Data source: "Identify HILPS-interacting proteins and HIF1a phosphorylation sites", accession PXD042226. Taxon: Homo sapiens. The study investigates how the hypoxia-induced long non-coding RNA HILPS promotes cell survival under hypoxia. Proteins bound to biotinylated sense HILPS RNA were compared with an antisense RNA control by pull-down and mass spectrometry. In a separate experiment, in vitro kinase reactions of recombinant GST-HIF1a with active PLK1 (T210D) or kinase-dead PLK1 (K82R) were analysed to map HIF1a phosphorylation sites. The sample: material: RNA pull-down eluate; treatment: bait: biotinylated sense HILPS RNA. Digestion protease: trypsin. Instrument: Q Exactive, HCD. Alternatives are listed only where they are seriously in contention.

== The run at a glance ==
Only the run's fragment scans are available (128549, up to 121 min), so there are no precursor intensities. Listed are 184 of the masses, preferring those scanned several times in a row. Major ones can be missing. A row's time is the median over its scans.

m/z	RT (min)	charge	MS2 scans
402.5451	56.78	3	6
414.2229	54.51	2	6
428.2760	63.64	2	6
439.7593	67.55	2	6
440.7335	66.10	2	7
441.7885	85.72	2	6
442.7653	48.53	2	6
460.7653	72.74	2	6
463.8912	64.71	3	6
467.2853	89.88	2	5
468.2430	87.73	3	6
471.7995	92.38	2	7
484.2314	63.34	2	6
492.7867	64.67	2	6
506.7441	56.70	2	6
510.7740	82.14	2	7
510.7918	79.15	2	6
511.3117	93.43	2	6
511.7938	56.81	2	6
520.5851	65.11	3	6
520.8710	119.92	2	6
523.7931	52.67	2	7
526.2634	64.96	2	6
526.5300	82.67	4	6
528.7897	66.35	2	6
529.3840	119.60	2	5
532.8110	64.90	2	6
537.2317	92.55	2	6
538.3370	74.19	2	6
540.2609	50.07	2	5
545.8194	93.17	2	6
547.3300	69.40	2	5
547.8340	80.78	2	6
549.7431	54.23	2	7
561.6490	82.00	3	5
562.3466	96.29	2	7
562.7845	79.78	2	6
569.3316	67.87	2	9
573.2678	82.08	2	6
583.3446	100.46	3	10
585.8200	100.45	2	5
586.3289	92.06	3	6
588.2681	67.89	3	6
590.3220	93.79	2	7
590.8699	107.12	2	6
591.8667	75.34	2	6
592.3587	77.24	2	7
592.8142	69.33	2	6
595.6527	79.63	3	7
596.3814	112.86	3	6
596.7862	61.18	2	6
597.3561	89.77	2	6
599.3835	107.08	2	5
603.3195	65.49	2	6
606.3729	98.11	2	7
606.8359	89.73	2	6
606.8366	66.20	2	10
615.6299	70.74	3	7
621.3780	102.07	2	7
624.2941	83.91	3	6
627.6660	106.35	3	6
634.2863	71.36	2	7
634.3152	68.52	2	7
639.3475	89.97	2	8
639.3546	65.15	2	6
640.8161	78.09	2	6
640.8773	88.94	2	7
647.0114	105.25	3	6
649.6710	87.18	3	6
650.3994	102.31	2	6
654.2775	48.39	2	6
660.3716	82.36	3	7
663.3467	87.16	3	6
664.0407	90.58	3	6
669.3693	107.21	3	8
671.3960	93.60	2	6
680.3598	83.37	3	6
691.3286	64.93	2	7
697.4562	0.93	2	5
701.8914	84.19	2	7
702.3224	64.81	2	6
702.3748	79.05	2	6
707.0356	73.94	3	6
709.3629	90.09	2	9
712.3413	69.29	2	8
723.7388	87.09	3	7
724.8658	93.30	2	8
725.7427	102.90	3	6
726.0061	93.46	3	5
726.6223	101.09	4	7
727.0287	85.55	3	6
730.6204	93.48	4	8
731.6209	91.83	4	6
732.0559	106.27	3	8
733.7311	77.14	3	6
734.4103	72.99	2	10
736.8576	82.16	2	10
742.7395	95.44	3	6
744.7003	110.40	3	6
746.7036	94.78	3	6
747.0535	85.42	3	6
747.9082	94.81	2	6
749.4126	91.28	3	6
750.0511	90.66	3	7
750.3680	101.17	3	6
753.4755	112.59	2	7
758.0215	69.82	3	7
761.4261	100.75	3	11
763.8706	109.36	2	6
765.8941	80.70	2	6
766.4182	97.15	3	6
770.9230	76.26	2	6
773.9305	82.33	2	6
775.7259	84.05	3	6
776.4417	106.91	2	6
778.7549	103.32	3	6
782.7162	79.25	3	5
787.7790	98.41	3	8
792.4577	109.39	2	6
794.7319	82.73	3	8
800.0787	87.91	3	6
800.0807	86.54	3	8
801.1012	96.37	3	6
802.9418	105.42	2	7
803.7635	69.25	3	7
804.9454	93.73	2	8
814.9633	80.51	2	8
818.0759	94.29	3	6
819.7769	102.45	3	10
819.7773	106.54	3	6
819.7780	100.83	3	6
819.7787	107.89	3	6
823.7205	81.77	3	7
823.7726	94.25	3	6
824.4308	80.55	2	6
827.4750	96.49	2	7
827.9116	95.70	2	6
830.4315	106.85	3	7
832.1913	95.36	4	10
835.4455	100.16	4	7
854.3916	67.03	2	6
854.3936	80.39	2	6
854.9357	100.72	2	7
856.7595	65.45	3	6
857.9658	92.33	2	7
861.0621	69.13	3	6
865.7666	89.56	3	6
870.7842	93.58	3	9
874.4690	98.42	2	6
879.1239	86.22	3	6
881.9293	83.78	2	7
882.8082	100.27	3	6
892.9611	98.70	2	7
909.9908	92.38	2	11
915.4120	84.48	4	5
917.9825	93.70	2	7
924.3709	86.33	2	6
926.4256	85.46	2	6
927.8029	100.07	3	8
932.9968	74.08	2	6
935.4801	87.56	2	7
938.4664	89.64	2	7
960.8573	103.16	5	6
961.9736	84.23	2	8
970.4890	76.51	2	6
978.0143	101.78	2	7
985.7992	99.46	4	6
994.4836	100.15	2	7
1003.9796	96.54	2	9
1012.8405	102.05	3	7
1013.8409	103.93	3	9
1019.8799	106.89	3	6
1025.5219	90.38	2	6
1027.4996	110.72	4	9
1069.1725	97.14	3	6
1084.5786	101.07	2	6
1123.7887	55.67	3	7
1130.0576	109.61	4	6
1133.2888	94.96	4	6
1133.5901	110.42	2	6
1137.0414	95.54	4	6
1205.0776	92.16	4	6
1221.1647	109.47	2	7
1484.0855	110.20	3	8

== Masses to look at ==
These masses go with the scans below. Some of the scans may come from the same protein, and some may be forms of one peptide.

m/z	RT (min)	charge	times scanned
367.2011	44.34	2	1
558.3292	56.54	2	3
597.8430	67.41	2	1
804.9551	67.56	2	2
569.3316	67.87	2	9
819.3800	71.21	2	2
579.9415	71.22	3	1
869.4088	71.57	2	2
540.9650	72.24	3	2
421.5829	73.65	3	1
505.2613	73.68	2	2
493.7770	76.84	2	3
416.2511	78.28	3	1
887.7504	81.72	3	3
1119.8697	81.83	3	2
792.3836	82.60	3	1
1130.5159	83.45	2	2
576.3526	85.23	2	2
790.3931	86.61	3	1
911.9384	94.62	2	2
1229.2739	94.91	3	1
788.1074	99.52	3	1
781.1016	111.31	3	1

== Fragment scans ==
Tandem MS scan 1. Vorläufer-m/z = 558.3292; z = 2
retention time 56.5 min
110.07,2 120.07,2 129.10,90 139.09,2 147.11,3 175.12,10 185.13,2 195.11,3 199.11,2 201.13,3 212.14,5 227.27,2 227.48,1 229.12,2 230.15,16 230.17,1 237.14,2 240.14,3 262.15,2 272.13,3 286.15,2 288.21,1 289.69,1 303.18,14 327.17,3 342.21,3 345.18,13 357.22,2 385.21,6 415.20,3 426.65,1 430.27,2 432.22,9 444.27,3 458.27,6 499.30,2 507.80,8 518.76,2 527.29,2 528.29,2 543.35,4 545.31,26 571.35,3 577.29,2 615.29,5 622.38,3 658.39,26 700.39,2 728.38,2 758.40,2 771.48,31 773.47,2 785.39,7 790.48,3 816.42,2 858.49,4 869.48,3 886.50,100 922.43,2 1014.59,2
Candidate: TKDLIIEQR
ID confidence: 0.99
Ion assignments:
886.50  y7
771.48  y6
658.39  y5
545.31  y4
230.15  b2
303.18  y2
345.18  b3
175.12  y1
432.22  y3
507.80  y8^2+
458.27  b4
212.14  b2-18
543.35  a5
327.17  b3-18
571.35  b5
201.13  internal-DL-28
869.48  y7-17
286.15  y2-17
229.12  internal-DL
1014.59  y8
527.29  y4-18

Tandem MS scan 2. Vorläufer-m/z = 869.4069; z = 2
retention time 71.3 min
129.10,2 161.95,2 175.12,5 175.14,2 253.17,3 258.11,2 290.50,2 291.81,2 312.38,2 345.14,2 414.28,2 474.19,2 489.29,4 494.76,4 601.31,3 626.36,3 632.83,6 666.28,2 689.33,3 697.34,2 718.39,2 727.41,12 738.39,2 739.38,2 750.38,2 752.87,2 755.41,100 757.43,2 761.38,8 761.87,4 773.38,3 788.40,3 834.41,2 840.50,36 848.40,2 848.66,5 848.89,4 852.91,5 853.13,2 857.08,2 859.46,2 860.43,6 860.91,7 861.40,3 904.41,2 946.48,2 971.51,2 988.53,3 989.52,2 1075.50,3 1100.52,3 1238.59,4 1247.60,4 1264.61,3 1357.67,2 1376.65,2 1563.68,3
Candidate: SEQEFQ[+0.9840]EQLESARR
ID confidence: 0.95
Ion assignments:
761.38  y12^2+
860.91  prec-17^2+
632.83  y10^2+
175.12  y1
1247.60  y10-17
489.29  y4
494.76  y8^2+
1100.52  y9-17
601.31  y5-17
988.53  y8
1563.68  b13
1264.61  y10
859.46  y7
474.19  b4
1376.65  y11-17
971.51  y8-17
752.87  y12-17^2+
345.14  b3
697.34  y11^2+

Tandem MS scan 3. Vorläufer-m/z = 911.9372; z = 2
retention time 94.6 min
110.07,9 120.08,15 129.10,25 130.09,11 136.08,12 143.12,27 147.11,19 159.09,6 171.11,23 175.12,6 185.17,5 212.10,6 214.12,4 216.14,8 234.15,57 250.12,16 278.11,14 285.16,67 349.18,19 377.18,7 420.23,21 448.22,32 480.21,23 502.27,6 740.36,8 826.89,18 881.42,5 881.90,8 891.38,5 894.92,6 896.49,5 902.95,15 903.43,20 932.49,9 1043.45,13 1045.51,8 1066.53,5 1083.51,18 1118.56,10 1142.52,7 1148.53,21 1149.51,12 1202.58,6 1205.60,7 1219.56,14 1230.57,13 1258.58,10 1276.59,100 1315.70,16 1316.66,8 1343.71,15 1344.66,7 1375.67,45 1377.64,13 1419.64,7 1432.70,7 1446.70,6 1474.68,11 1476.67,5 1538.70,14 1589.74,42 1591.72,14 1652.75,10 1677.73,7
Candidate: AVNYVGAGTVEFIMDSK plus a sodium ion in place of a proton (+21.982 Da), site not determined
ID confidence: 0.90
Ion assignments:
1276.59  y12
285.16  b3
234.15  y2
1375.67  y13
1589.74  b15
448.22  b4
143.12  a2
129.10  y1-18
480.21  y4
171.11  b2
1148.53  y10
420.23  a4
903.43  prec-17^2+
349.18  y3
147.11  y1
1083.51  b11
826.89  y15^2+
250.12  internal-NY-28
902.95  prec-18^2+
120.08  immonium F
278.11  internal-NY
1538.70  y14
1219.56  y11
1230.57  b12
136.08  immonium Y
1474.68  b14
130.09  y1-17
1258.58  y12-18
1652.75  y15
932.49  b10
216.14  y2-18
740.36  y6
377.18  internal-VNY
891.38  y7
214.12  internal-VN

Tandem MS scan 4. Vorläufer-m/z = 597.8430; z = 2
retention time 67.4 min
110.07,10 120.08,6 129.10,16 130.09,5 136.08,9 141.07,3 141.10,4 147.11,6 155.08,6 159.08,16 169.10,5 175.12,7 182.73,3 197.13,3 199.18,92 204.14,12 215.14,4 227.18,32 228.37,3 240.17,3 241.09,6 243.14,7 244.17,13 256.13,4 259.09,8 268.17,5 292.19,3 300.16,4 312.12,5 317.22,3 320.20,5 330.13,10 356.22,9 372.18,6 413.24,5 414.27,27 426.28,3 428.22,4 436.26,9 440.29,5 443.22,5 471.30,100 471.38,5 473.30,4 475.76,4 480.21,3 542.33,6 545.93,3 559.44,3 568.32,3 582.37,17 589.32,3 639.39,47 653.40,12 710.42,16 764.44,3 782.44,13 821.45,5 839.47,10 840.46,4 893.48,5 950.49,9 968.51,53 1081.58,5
Candidate: unassigned

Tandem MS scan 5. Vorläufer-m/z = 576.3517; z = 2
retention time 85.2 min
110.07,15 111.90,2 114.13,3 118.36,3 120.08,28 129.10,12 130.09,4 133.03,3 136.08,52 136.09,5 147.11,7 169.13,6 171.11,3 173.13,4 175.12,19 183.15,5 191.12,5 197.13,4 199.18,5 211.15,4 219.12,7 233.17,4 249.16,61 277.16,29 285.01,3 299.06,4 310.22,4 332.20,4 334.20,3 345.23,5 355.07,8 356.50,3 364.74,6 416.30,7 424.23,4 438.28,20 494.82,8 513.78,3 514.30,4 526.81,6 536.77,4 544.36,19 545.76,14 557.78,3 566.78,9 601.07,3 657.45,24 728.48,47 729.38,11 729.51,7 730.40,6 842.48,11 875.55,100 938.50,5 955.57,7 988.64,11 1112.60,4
Candidate: YLFALQLKR
ID confidence: 0.99
Ion assignments:
875.55  y7
249.16  a2
136.08  immonium Y
728.48  y6
277.16  b2
120.08  immonium F
657.45  y5
438.28  y7^2+
175.12  y1
544.36  y4
988.64  y8
494.82  y8^2+
416.30  y3
219.12  internal-FA
364.74  y6^2+
191.12  internal-FA-28
332.20  internal-LFA
424.23  b3

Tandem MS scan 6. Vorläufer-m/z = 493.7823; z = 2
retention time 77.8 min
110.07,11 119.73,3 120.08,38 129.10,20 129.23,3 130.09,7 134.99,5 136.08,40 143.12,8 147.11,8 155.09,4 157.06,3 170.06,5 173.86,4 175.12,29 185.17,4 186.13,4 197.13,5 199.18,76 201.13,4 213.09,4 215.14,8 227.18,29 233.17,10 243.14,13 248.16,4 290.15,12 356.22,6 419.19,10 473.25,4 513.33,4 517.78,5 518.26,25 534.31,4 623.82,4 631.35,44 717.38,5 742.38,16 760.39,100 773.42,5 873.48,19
Candidate: LLQ[+0.9840]LVEDR
ID confidence: 0.99
Ion assignments:
760.39  y6
199.18  a2
631.35  y5
175.12  y1
227.18  b2
518.26  y4
873.48  y7
742.38  y6-18
243.14  internal-LQ[+0.9840]
290.15  y2
419.19  y3
215.14  internal-LQ[+0.9840]-28
356.22  b3

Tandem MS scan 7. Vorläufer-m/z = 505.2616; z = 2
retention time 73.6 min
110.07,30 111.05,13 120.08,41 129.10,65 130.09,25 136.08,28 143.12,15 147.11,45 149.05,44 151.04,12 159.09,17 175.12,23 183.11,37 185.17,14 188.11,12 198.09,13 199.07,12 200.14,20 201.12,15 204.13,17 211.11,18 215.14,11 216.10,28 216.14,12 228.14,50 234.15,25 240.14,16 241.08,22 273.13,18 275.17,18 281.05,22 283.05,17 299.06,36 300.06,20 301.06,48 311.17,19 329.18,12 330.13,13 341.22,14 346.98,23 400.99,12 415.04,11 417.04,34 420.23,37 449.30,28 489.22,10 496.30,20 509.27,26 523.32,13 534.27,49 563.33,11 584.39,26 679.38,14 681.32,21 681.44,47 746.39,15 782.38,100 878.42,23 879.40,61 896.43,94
Candidate: INTFNWSK
ID confidence: 0.99
Ion assignments:
782.38  y6
896.43  y7
129.10  y1-18
879.40  y7-17
228.14  b2
534.27  y4
147.11  y1
120.08  immonium F
420.23  y3
216.10  internal-NT
130.09  y1-17
234.15  y2
878.42  y7-18
681.32  y5
200.14  a2
311.17  b3-18
211.11  b2-17
159.09  immonium W
198.09  internal-NT-18
216.14  y2-18
188.11  internal-NT-28
329.18  b3

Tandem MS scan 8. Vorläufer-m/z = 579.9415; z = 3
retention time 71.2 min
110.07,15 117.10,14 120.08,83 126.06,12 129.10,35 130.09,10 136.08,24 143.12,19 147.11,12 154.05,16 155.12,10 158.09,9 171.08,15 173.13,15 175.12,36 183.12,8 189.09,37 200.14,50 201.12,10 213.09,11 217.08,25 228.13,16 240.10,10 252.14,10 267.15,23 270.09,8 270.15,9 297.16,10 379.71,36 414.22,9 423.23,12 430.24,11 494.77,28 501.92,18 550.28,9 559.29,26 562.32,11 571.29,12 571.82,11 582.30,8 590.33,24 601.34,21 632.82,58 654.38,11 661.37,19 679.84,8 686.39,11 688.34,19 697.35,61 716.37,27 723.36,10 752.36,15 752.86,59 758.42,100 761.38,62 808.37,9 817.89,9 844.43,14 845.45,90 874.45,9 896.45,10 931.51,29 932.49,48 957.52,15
Same neutral mass as scan 2, at another charge and at about the same time. Recurring here: scan 2's y1, y8^2+, y10^2+, y11^2+ and y12^2+.
Candidate: SEQEFQ[+0.9840]EQLESARR
ID confidence: 0.98
Ion assignments:
120.08  immonium F
761.38  y12^2+
697.35  y11^2+
752.86  y12-17^2+
632.82  y10^2+
189.09  a2
175.12  y1
494.77  y8^2+
559.29  y9^2+
217.08  b2
688.34  y11-18^2+
752.36  y12-18^2+
430.24  y7^2+
158.09  y1-17
550.28  y9-18^2+

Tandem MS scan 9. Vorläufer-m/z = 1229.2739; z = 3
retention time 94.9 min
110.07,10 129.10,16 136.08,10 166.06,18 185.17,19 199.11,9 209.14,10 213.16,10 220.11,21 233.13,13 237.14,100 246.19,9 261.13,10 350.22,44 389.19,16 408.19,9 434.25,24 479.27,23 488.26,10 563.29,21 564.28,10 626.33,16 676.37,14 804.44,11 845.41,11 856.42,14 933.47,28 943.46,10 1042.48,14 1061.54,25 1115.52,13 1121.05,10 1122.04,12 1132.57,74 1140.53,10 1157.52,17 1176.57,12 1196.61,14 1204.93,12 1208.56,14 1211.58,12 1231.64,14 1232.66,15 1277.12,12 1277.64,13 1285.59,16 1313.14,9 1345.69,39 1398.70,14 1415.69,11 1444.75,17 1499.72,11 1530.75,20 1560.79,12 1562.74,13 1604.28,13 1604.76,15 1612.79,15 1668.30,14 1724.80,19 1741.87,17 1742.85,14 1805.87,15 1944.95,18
Candidate: VHIEFTEGEDKITLEGPTEDVN[+0.9840]VAQEQIEGMVK
ID confidence: 0.35
Could also be: VHIEFTEGEDKITLEGPTEDVNVAQEQIEGMVK picked at isotope +1, probability 0.10
Ion assignments, taking the likeliest candidate:
237.14  b2
1132.57  y10
350.22  b3
933.47  y8
1061.54  y9
434.25  y4
479.27  b4
563.29  y5
1530.75  y28^2+
1724.80  b15-17
1944.95  y18
1741.87  b15
1157.52  b10
626.33  b5
1285.59  b11
129.10  y1-18
1612.79  b14
1231.64  y11
676.37  y6
1398.70  b12
1042.48  b9
856.42  b7
1277.64  b23^2+
1115.52  y10-17
1604.28  y29^2+
1560.79  y14
804.44  y7
1499.72  b13
1415.69  y26^2+
845.41  y15^2+
110.07  immonium H
209.14  a2
1121.05  b20^2+
199.11  internal-PT
246.19  y2
1313.14  b24^2+

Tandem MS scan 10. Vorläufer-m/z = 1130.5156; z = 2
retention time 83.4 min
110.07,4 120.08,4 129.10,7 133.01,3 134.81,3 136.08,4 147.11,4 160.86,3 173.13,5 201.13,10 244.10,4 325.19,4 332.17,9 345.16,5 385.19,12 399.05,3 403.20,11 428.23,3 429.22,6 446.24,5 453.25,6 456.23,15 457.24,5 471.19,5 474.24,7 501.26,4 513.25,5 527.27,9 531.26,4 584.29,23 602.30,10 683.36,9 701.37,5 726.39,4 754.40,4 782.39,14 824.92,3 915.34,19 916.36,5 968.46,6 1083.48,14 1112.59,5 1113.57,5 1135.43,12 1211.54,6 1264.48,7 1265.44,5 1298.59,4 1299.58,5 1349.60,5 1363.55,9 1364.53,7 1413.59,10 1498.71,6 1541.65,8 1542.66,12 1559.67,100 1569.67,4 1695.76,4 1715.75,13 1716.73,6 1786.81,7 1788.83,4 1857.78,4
Candidate: SIMAAAGVPVVEGYHGEDQSDQ
ID confidence: 0.99
Ion assignments:
1559.67  y14
584.29  b7-18
915.34  y8
456.23  b5-18
1715.75  y16
1542.66  y14-17
1135.43  y10
385.19  b4-18
403.20  b4
201.13  b2
602.30  b7
683.36  b8-18
332.17  b3
1363.55  y12
527.27  b6-18
1541.65  y14-18
474.24  b5
1264.48  y11
1786.81  y17
173.13  a2
345.16  internal-MAAA
701.37  b8
446.24  a5
325.19  internal-AGVP
244.10  y2-18
110.07  immonium H
136.08  immonium Y

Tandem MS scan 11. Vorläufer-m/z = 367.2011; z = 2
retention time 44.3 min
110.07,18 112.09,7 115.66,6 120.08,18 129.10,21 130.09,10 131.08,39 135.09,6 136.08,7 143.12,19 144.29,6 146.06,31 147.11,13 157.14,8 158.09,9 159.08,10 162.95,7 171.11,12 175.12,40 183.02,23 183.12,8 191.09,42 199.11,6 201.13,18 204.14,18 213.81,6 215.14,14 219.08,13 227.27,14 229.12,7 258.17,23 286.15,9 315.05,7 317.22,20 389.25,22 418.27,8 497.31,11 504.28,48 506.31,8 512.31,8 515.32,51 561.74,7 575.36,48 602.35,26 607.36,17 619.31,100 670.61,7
Candidate: MSPTIGK
ID confidence: 0.99
Ion assignments:
515.32  y5
191.09  a2
602.35  y6
258.17  y5^2+
129.10  y1-18
317.22  y3
204.14  y2
201.13  y4-17^2+
219.08  b2
147.11  y1
497.31  y5-18
130.09  y1-17
418.27  y4

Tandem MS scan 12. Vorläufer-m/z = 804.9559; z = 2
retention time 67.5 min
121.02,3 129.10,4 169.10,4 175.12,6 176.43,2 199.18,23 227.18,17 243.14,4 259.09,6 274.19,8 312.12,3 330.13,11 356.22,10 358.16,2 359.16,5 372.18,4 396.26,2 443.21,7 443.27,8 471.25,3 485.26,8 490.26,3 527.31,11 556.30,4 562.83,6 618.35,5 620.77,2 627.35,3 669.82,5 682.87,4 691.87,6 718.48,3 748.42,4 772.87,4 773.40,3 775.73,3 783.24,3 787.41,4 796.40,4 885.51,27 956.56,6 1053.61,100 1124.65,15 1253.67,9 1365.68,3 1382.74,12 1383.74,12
Candidate: IIEEAPAPGIKSEVR
ID confidence: 0.99
Ion assignments:
1053.61  y10
885.51  y8
199.18  a2
227.18  b2
1124.65  y11
1383.74  y13 M+1
1382.74  y13
527.31  y10^2+
330.13  internal-EEA
356.22  b3
1253.67  y12
485.26  b4
274.19  y2
443.27  y8^2+
562.83  y11^2+
175.12  y1
691.87  y13^2+
956.56  y9
259.09  internal-EE
618.35  y5
556.30  b5
243.14  internal-IE
372.18  internal-IEE
169.10  internal-AP
682.87  y13-18^2+
748.42  y14^2+
627.35  y12^2+
490.26  y4
396.26  internal-PGIK

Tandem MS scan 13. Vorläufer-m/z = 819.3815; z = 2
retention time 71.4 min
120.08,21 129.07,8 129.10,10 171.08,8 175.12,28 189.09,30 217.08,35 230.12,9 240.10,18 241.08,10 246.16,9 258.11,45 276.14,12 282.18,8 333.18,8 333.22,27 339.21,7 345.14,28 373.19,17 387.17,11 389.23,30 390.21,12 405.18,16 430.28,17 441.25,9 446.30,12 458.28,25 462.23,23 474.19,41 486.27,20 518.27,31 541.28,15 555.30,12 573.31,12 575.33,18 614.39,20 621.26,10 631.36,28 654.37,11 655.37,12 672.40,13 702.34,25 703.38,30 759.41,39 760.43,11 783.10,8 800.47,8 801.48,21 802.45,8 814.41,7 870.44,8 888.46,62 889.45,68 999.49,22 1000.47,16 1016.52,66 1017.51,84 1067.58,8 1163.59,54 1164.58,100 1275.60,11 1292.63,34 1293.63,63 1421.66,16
Against scan 2, this peptide measures about 100.05 Da lighter. Shared peaks include that scan's b3, b4 and y1. Moved by the same mass: scan 2's y10 to 1164.58 (y9 here).
Candidate: SEQEFQE[+57.0215]QLESAR
ID confidence: 0.90
Ion assignments:
1164.58  y9
1017.51  y8
889.45  y7
1293.63  y10
258.11  internal-EQ
474.19  b4
217.08  b2
189.09  a2
703.38  y6
345.14  b3
175.12  y1
702.34  y11-18^2+
462.23  y4
999.49  y8-18
120.08  immonium F
575.33  y5
240.10  internal-EQ-18
1000.47  y8-17
1421.66  y11
405.18  internal-QEF
276.14  internal-FQ
1275.60  y10-18
387.17  internal-QEF-18
621.26  b5
230.12  internal-EQ-28
246.16  y2
333.18  y3

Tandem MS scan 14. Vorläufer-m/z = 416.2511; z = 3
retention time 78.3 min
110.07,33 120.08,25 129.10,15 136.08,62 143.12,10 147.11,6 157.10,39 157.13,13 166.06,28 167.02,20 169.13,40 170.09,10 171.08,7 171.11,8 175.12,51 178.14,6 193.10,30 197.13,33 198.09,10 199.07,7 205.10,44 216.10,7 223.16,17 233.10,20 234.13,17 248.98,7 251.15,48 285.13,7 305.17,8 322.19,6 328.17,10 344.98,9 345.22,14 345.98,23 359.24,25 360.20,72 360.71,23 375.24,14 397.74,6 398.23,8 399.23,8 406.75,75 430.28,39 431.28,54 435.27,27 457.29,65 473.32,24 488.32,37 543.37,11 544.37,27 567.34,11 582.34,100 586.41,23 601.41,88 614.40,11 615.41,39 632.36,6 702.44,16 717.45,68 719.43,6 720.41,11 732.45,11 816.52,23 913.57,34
Candidate: IGYPVMIKAVR
ID confidence: 0.99
Ion assignments:
717.45  y6
457.29  y8^2+
136.08  immonium Y
175.12  y1
913.57  y8
473.32  y4
816.52  y7
586.41  y5
143.12  a2
328.17  internal-PVM
171.11  b2

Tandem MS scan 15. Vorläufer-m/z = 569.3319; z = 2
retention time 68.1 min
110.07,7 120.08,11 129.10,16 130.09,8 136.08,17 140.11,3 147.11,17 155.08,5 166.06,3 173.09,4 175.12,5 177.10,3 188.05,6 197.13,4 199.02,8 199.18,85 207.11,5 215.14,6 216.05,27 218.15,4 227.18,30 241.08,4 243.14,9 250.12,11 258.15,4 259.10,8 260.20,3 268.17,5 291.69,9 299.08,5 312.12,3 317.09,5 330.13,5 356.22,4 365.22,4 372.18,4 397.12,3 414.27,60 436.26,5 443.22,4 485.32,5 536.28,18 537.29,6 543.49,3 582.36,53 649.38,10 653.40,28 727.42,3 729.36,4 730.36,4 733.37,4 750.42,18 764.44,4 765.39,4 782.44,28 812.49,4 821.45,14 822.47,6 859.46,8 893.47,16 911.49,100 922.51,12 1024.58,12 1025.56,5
Compared with scan 12, this peptide measures about 471.25 Da lighter. The peaks in common include that scan's b2 and b3. Moved by the same mass, divided by the ion's charge: that scan's y8 to 414.27 (y4 here), y9 to 485.32 (y5 here), y10 to 582.36 (y6 here), y10^2+ to 291.69 (y6^2+ here), y11 to 653.40 (y7 here).
Candidate: IIEEAPAPGIK
ID confidence: 0.99
Ion assignments:
911.49  y9
199.18  a2
414.27  y4
582.36  y6
227.18  b2
782.44  y8
653.40  y7
147.11  y1
893.47  y9-18
129.10  y1-18
821.45  b8
1024.58  y10
291.69  y6^2+
243.14  internal-IE
130.09  y1-17
259.10  internal-EE
215.14  internal-IE-28
268.17  internal-PGI
155.08  internal-PG
330.13  internal-EEA
436.26  internal-PAPGI
485.32  y5
764.44  y8-18
443.22  internal-IEEA
356.22  b3
241.08  internal-EE-18
372.18  internal-IEE
312.12  internal-EEA-18
260.20  y2
Likely also present: GC[+57.0215]TATLGNFAK (2+), giving y2 218.15, y3 365.22, y6 649.38, y7 750.42, y9 922.51

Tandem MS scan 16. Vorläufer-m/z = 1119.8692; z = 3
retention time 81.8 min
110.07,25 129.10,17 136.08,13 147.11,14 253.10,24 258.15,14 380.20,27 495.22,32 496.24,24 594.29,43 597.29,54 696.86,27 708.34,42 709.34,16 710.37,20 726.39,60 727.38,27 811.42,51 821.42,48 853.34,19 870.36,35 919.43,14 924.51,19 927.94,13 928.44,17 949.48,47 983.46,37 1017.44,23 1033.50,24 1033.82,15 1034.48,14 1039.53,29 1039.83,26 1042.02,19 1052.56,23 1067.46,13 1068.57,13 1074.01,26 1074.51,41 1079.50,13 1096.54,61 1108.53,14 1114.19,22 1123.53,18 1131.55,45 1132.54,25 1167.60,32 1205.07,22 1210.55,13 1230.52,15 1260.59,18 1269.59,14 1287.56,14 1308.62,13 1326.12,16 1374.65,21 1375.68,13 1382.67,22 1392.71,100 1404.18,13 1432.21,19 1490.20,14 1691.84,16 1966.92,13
Candidate: LEHDVNIQFPDKDDGNQPQDQITITGYEK
ID confidence: 0.99
Ion assignments:
1392.71  y12
1096.54  b9
597.29  y5
811.42  y7
821.42  b7
949.48  b8
1131.55  y20^2+
594.29  b5
708.34  b6
1074.51  y19-17^2+
983.46  b17^2+
1167.60  y10
495.22  b4
696.86  y12^2+
380.20  b3
1074.01  y19-18^2+
110.07  immonium H
253.10  internal-HD
496.24  y4
1052.56  y9
1114.19  prec-17^3+
1382.67  y24^2+
1205.07  y21^2+
710.37  y6
924.51  y8
1432.21  y25^2+
1260.59  y22-17^2+
129.10  y1-18
1691.84  y15
258.15  y2-18
147.11  y1
919.43  b16^2+
136.08  immonium Y
1375.68  y12-17
1308.62  b11

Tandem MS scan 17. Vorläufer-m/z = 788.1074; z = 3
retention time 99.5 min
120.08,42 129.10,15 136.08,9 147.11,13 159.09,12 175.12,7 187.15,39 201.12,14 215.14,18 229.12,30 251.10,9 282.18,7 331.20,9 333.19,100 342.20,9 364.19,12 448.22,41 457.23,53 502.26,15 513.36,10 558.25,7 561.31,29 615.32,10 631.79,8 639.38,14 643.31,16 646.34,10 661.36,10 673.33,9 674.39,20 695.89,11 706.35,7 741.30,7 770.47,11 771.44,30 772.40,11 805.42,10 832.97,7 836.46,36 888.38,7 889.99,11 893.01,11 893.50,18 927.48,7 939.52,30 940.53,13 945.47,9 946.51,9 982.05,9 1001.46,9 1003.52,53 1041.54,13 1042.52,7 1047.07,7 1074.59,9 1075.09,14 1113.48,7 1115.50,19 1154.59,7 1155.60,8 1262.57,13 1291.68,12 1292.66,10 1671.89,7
Candidate: TLSYLLPAIVHINHQ[+0.9840]PFLER
ID confidence: 0.70
Could also be: TLSYLLPAIVHIN[+0.9840]HQPFLER, probability 0.10
Ion assignments, taking the likeliest candidate:
120.08  immonium F
187.15  a2
836.46  y14^2+
215.14  b2
1075.09  y18^2+ M+1
940.53  y16-18^2+
1041.54  y8
1291.68  y10
893.01  y15^2+
772.40  y6-18
646.34  y10^2+
661.36  y5
1074.59  y18^2+
136.08  immonium Y
1155.60  y9 M+1
1154.59  y9
1671.89  y14
175.12  y1
282.18  internal-LPA
927.48  y7

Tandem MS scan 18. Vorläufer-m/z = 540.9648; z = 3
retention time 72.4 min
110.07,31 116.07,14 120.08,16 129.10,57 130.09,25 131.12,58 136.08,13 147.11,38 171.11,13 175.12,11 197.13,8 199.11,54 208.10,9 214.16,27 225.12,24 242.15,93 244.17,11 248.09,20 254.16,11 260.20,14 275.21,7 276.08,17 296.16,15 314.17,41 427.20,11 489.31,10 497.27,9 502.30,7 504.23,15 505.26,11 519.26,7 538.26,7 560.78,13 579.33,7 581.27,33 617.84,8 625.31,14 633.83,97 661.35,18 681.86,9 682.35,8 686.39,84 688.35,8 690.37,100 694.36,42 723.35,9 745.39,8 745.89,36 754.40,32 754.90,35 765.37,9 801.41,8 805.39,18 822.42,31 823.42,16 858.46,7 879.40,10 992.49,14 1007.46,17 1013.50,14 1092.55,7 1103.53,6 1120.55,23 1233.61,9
Candidate: IQIPRPDDPSNQIK
ID confidence: 0.99
Ion assignments:
690.37  y12^2+
633.83  y11^2+
242.15  b2
686.39  y6
129.10  y1-18
147.11  y1
745.89  y13-17^2+
754.90  y13^2+ M+1
581.27  internal-PRPDD
754.40  y13^2+
214.16  a2
130.09  y1-17
225.12  b2-17
625.31  y11-17^2+
260.20  y2
1013.50  y9
254.16  internal-PR
427.20  internal-PSNQ
681.86  y12-17^2+
801.41  y7
745.39  y13-18^2+
502.30  y4

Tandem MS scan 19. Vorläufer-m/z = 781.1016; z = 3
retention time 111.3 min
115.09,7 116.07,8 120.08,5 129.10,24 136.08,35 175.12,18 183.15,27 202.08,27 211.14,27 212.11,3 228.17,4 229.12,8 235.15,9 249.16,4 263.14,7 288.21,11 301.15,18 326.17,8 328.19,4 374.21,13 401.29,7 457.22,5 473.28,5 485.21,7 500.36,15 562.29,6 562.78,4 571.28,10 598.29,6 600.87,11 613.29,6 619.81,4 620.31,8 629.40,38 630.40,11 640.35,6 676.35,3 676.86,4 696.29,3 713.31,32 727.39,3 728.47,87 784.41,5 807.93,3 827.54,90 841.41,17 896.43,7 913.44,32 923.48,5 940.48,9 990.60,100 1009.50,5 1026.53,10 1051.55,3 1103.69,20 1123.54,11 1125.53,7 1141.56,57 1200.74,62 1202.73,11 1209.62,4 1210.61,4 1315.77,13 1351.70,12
Candidate: SNVKPNSGELDPLYVVEVLLR
ID confidence: 0.99
Ion assignments:
990.60  y8
827.54  y7
728.47  y6
1200.74  y10
1141.56  b11
629.40  y5
136.08  immonium Y
913.44  b9
211.14  internal-PL
183.15  internal-PL-28
202.08  b2
1103.69  y9
175.12  y1
301.15  b3
500.36  y4
374.21  internal-PLY
1315.77  y11
1351.70  b13
1123.54  b11-18
600.87  y10^2+
288.21  y2
571.28  b11^2+
1026.53  b10
235.15  internal-YV-28
229.12  internal-LD
326.17  internal-LDP
401.29  y3
263.14  internal-YV
485.21  internal-PNSGE
598.29  internal-PNSGEL
640.35  b6
784.41  b8
473.28  internal-PLYV
457.22  b9^2+
1009.50  b10-17
619.81  b12^2+
228.17  internal-VK
562.78  b11-17^2+
676.86  b13^2+ M+1
676.35  b13^2+
212.11  internal-PN
727.39  b7

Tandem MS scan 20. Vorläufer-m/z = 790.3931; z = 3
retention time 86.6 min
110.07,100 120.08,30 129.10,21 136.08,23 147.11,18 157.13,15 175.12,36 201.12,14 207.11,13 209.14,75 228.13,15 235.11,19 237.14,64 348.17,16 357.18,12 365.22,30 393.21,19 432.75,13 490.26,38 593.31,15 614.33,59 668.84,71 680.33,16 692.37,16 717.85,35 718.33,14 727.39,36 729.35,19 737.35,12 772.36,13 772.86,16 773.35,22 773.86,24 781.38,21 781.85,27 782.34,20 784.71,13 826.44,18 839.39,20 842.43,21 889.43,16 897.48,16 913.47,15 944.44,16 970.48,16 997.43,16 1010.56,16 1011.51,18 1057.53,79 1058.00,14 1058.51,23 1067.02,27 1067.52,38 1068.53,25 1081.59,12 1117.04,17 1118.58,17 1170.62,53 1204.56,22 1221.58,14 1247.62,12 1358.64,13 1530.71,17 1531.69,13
Candidate: HVEVQVFGDHH[+15.9949]GNAVYLFER
ID confidence: 0.50
Could also be: HVEVQVFGDH[+15.9949]HGNAVYLFER, probability 0.40
Ion assignments, taking the likeliest candidate:
110.07  immonium H
209.14  a2
237.14  b2
1067.52  y18^2+ M+1
727.39  y5
175.12  y1
120.08  immonium F
1067.02  y18^2+
1068.53  y9
136.08  immonium Y
1058.51  y18-17^2+
1204.56  y10-17
839.39  y14^2+
826.44  y6
1011.51  y8
1530.71  y13
944.44  y16-17^2+
348.17  b3-18
692.37  b6
897.48  y7
593.31  b5
228.13  internal-VQ
1058.00  y18-18^2+
1221.58  y10
1358.64  b12
772.36  b14^2+
784.71  prec-17^3+
357.18  internal-EVQ
737.35  y12^2+

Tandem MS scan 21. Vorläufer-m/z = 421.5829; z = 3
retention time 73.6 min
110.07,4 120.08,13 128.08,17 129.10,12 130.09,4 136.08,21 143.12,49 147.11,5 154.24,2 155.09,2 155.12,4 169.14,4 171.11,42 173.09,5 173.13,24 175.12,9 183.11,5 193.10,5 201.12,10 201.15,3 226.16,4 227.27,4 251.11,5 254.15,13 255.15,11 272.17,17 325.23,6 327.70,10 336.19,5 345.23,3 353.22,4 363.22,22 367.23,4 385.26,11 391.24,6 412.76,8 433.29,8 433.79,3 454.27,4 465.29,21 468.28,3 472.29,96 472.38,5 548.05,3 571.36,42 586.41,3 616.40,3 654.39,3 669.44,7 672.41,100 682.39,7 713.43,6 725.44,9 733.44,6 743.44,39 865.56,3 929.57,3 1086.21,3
Compared with scan 14, this peptide measures about 16.00 Da heavier. The peaks in common include scan 14's b2, y1 and y5. Moved by the same mass, divided by the ion's charge: scan 14's y6 to 733.44, y8 to 929.57, y8^2+ to 465.29.
Candidate: IGYPVM[+15.9949]IKAVR
ID confidence: 0.99
Ion assignments:
143.12  a2
171.11  b2
136.08  immonium Y
465.29  y8^2+
175.12  y1
433.29  y8-64^2+
669.44  y6-64
733.44  y6
367.23  y6^2+
345.23  y3
929.57  y8
586.41  y5
Likely also present: VATVSLPR (2+), giving y3 385.26, y4 472.29, y5 571.36, y6 672.41, y7 743.44

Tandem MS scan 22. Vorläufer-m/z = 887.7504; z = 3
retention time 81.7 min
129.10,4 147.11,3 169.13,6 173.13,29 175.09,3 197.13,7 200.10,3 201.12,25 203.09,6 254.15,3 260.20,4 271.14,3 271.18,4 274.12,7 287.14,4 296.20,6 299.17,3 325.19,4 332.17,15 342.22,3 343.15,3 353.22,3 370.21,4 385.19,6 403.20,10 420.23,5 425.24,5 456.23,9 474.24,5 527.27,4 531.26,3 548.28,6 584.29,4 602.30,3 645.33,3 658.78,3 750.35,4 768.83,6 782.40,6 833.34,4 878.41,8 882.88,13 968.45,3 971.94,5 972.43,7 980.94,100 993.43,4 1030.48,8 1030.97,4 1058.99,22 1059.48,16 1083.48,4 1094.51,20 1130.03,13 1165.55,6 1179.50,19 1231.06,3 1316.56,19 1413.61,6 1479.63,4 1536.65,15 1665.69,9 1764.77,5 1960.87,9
Against scan 10, the neutral mass is about 401.21 Da heavier. The peaks in common include scan 10's b2, b3, b4, b5 and b7. Moved by the same mass: that scan's y8 to 1316.56 (y11 here), y10 to 1536.65 (y13 here), y11 to 1665.69 (y14 here), y12 to 1764.77 (y15 here), y14 to 1960.87 (y17 here).
Candidate: SIMAAAGVPVVEGYHGEDQSDQC[+57.0215]LK
ID confidence: 0.99
Ion assignments:
980.94  y17^2+
173.13  a2
201.12  b2
1058.99  y19^2+
1094.51  y20^2+
1316.56  y11
1179.50  y10
1536.65  y13
332.17  b3
882.88  y15^2+
1130.03  y21^2+
403.20  b4
456.23  b5-18
1665.69  y14
1960.87  y17
878.41  y7
1030.48  y18^2+
197.13  internal-VP
274.12  internal-C[+57.0215]L
972.43  y17-17^2+
768.83  y13^2+
548.28  y4
169.13  internal-VP-28
1165.55  y22^2+
296.20  internal-VPV
385.19  b4-18
203.09  internal-MA
971.94  y17-18^2+
420.23  y3
1764.77  y15
474.24  b5
425.24  internal-PVVE
1479.63  y12
325.19  internal-AGVP
129.10  y1-18
993.43  y8
584.29  b7-18
260.20  y2
527.27  b6-18
833.34  y14^2+
750.35  y6
645.33  internal-PVVEGY
175.09  internal-MA-28
271.14  internal-AAAG
200.10  internal-AAG
254.15  internal-GVP
299.17  internal-AAGV
147.11  y1
1231.06  y23^2+
602.30  b7
658.78  y11^2+
531.26  y4-17
353.22  internal-GVPV

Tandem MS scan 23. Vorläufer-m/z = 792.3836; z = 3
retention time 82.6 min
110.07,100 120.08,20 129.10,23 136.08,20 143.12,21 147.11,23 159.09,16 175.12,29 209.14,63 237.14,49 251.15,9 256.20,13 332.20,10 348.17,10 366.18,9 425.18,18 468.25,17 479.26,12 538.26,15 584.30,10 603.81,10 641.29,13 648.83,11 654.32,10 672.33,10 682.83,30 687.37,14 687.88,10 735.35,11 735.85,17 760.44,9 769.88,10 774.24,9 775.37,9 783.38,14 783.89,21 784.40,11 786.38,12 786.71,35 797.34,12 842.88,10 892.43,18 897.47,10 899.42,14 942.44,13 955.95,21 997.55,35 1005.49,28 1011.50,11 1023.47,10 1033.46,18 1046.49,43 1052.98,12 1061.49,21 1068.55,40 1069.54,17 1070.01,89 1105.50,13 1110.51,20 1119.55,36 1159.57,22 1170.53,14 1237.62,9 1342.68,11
Candidate: HVEVQVFGDHHGNAVYLFER, carrying a sodium ion in place of a proton (+21.982 Da) at an undetermined site
ID confidence: 0.40
Ion assignments:
110.07  immonium H
1070.01  y18^2+
209.14  a2
237.14  b2
1068.55  y9
1119.55  y19^2+
786.71  prec-17^3+
175.12  y1
1005.49  y17^2+
955.95  y16^2+
1061.49  y18-17^2+
1110.51  y19-18^2+
120.08  immonium F
136.08  immonium Y
1033.46  b9
1170.53  b10
786.38  prec-18^3+
1342.68  y11
348.17  b3-18
897.47  y7
366.18  b3

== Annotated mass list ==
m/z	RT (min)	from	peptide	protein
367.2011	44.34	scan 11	MSPTIGK	MTREX
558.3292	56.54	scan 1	TKDLIIEQR	HDLBP
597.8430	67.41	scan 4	no label	-
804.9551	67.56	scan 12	IIEEAPAPGIKSEVR	MCCC1
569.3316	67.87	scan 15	IIEEAPAPGIK	MCCC1
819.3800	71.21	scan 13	SEQEFQE[+57.0215]QLESAR	MCCC1
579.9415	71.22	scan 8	SEQEFQ[+0.9840]EQLESARR	MCCC1
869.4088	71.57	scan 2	SEQEFQ[+0.9840]EQLESARR	MCCC1
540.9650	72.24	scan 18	IQIPRPDDPSNQIK	HDLBP
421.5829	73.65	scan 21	IGYPVM[+15.9949]IKAVR	MCCC1
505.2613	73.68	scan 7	INTFNWSK	FARP2
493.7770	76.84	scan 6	LLQ[+0.9840]LVEDR	DDX5
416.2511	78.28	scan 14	IGYPVMIKAVR	MCCC1
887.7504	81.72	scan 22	SIMAAAGVPVVEGYHGEDQSDQC[+57.0215]LK	MCCC1
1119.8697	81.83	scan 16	LEHDVNIQFPDKDDGNQPQDQITITGYEK	HDLBP
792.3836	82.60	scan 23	HVEVQVFGDHHGNAVYLFER with a sodium ion in place of a proton (+21.982 Da); the site is not settled (only a guess)	MCCC1, if the peptide is right
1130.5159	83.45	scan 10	SIMAAAGVPVVEGYHGEDQSDQ	MCCC1
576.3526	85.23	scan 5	YLFALQLKR	FARP2
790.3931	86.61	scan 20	HVEVQVFGDHH[+15.9949]GNAVYLFER (site uncertain)	MCCC1
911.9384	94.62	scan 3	AVNYVGAGTVEFIMDSK plus a sodium ion in place of a proton (+21.982 Da), site not determined	MCCC1
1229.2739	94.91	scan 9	VHIEFTEGEDKITLEGPTEDVN[+0.9840]VAQEQIEGMVK (only a guess)	HDLBP, if the peptide is right
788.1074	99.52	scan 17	TLSYLLPAIVHINHQ[+0.9840]PFLER (uncertain)	DDX5, if the peptide is right
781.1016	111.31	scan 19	SNVKPNSGELDPLYVVEVLLR	MTREX

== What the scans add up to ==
- Scans 1, 16 and 18: 3 peptides of Vigilin (HDLBP, Q00341). These scans cover residues 184-197, 509-517 and 1080-1108 of its 1268 residues. Scan 9 may belong here too.
- Scans 2, 3, 8, 10, 12, 13, 14, 15, 20, 21 and 22: 9 peptides of Methylcrotonoyl-CoA carboxylase subunit alpha, mitochondrial (MCCC1, Q96RQ3). These scans cover residues 168-192, 198-208, 220-233, 255-274, 285-299 and 312-328 of its 725 residues. Scan 23 may belong here too.
- Scans 5 and 7: 2 peptides of FERM, ARHGEF and pleckstrin domain-containing protein 2 (FARP2, O94887). These scans cover residues 138-146 and 262-269 of its 1054 residues.
- Scans 11 and 19: 2 peptides of Exosome RNA helicase MTR4 (MTREX, P42285). These scans cover residues 543-549 and 681-701 of its 1042 residues.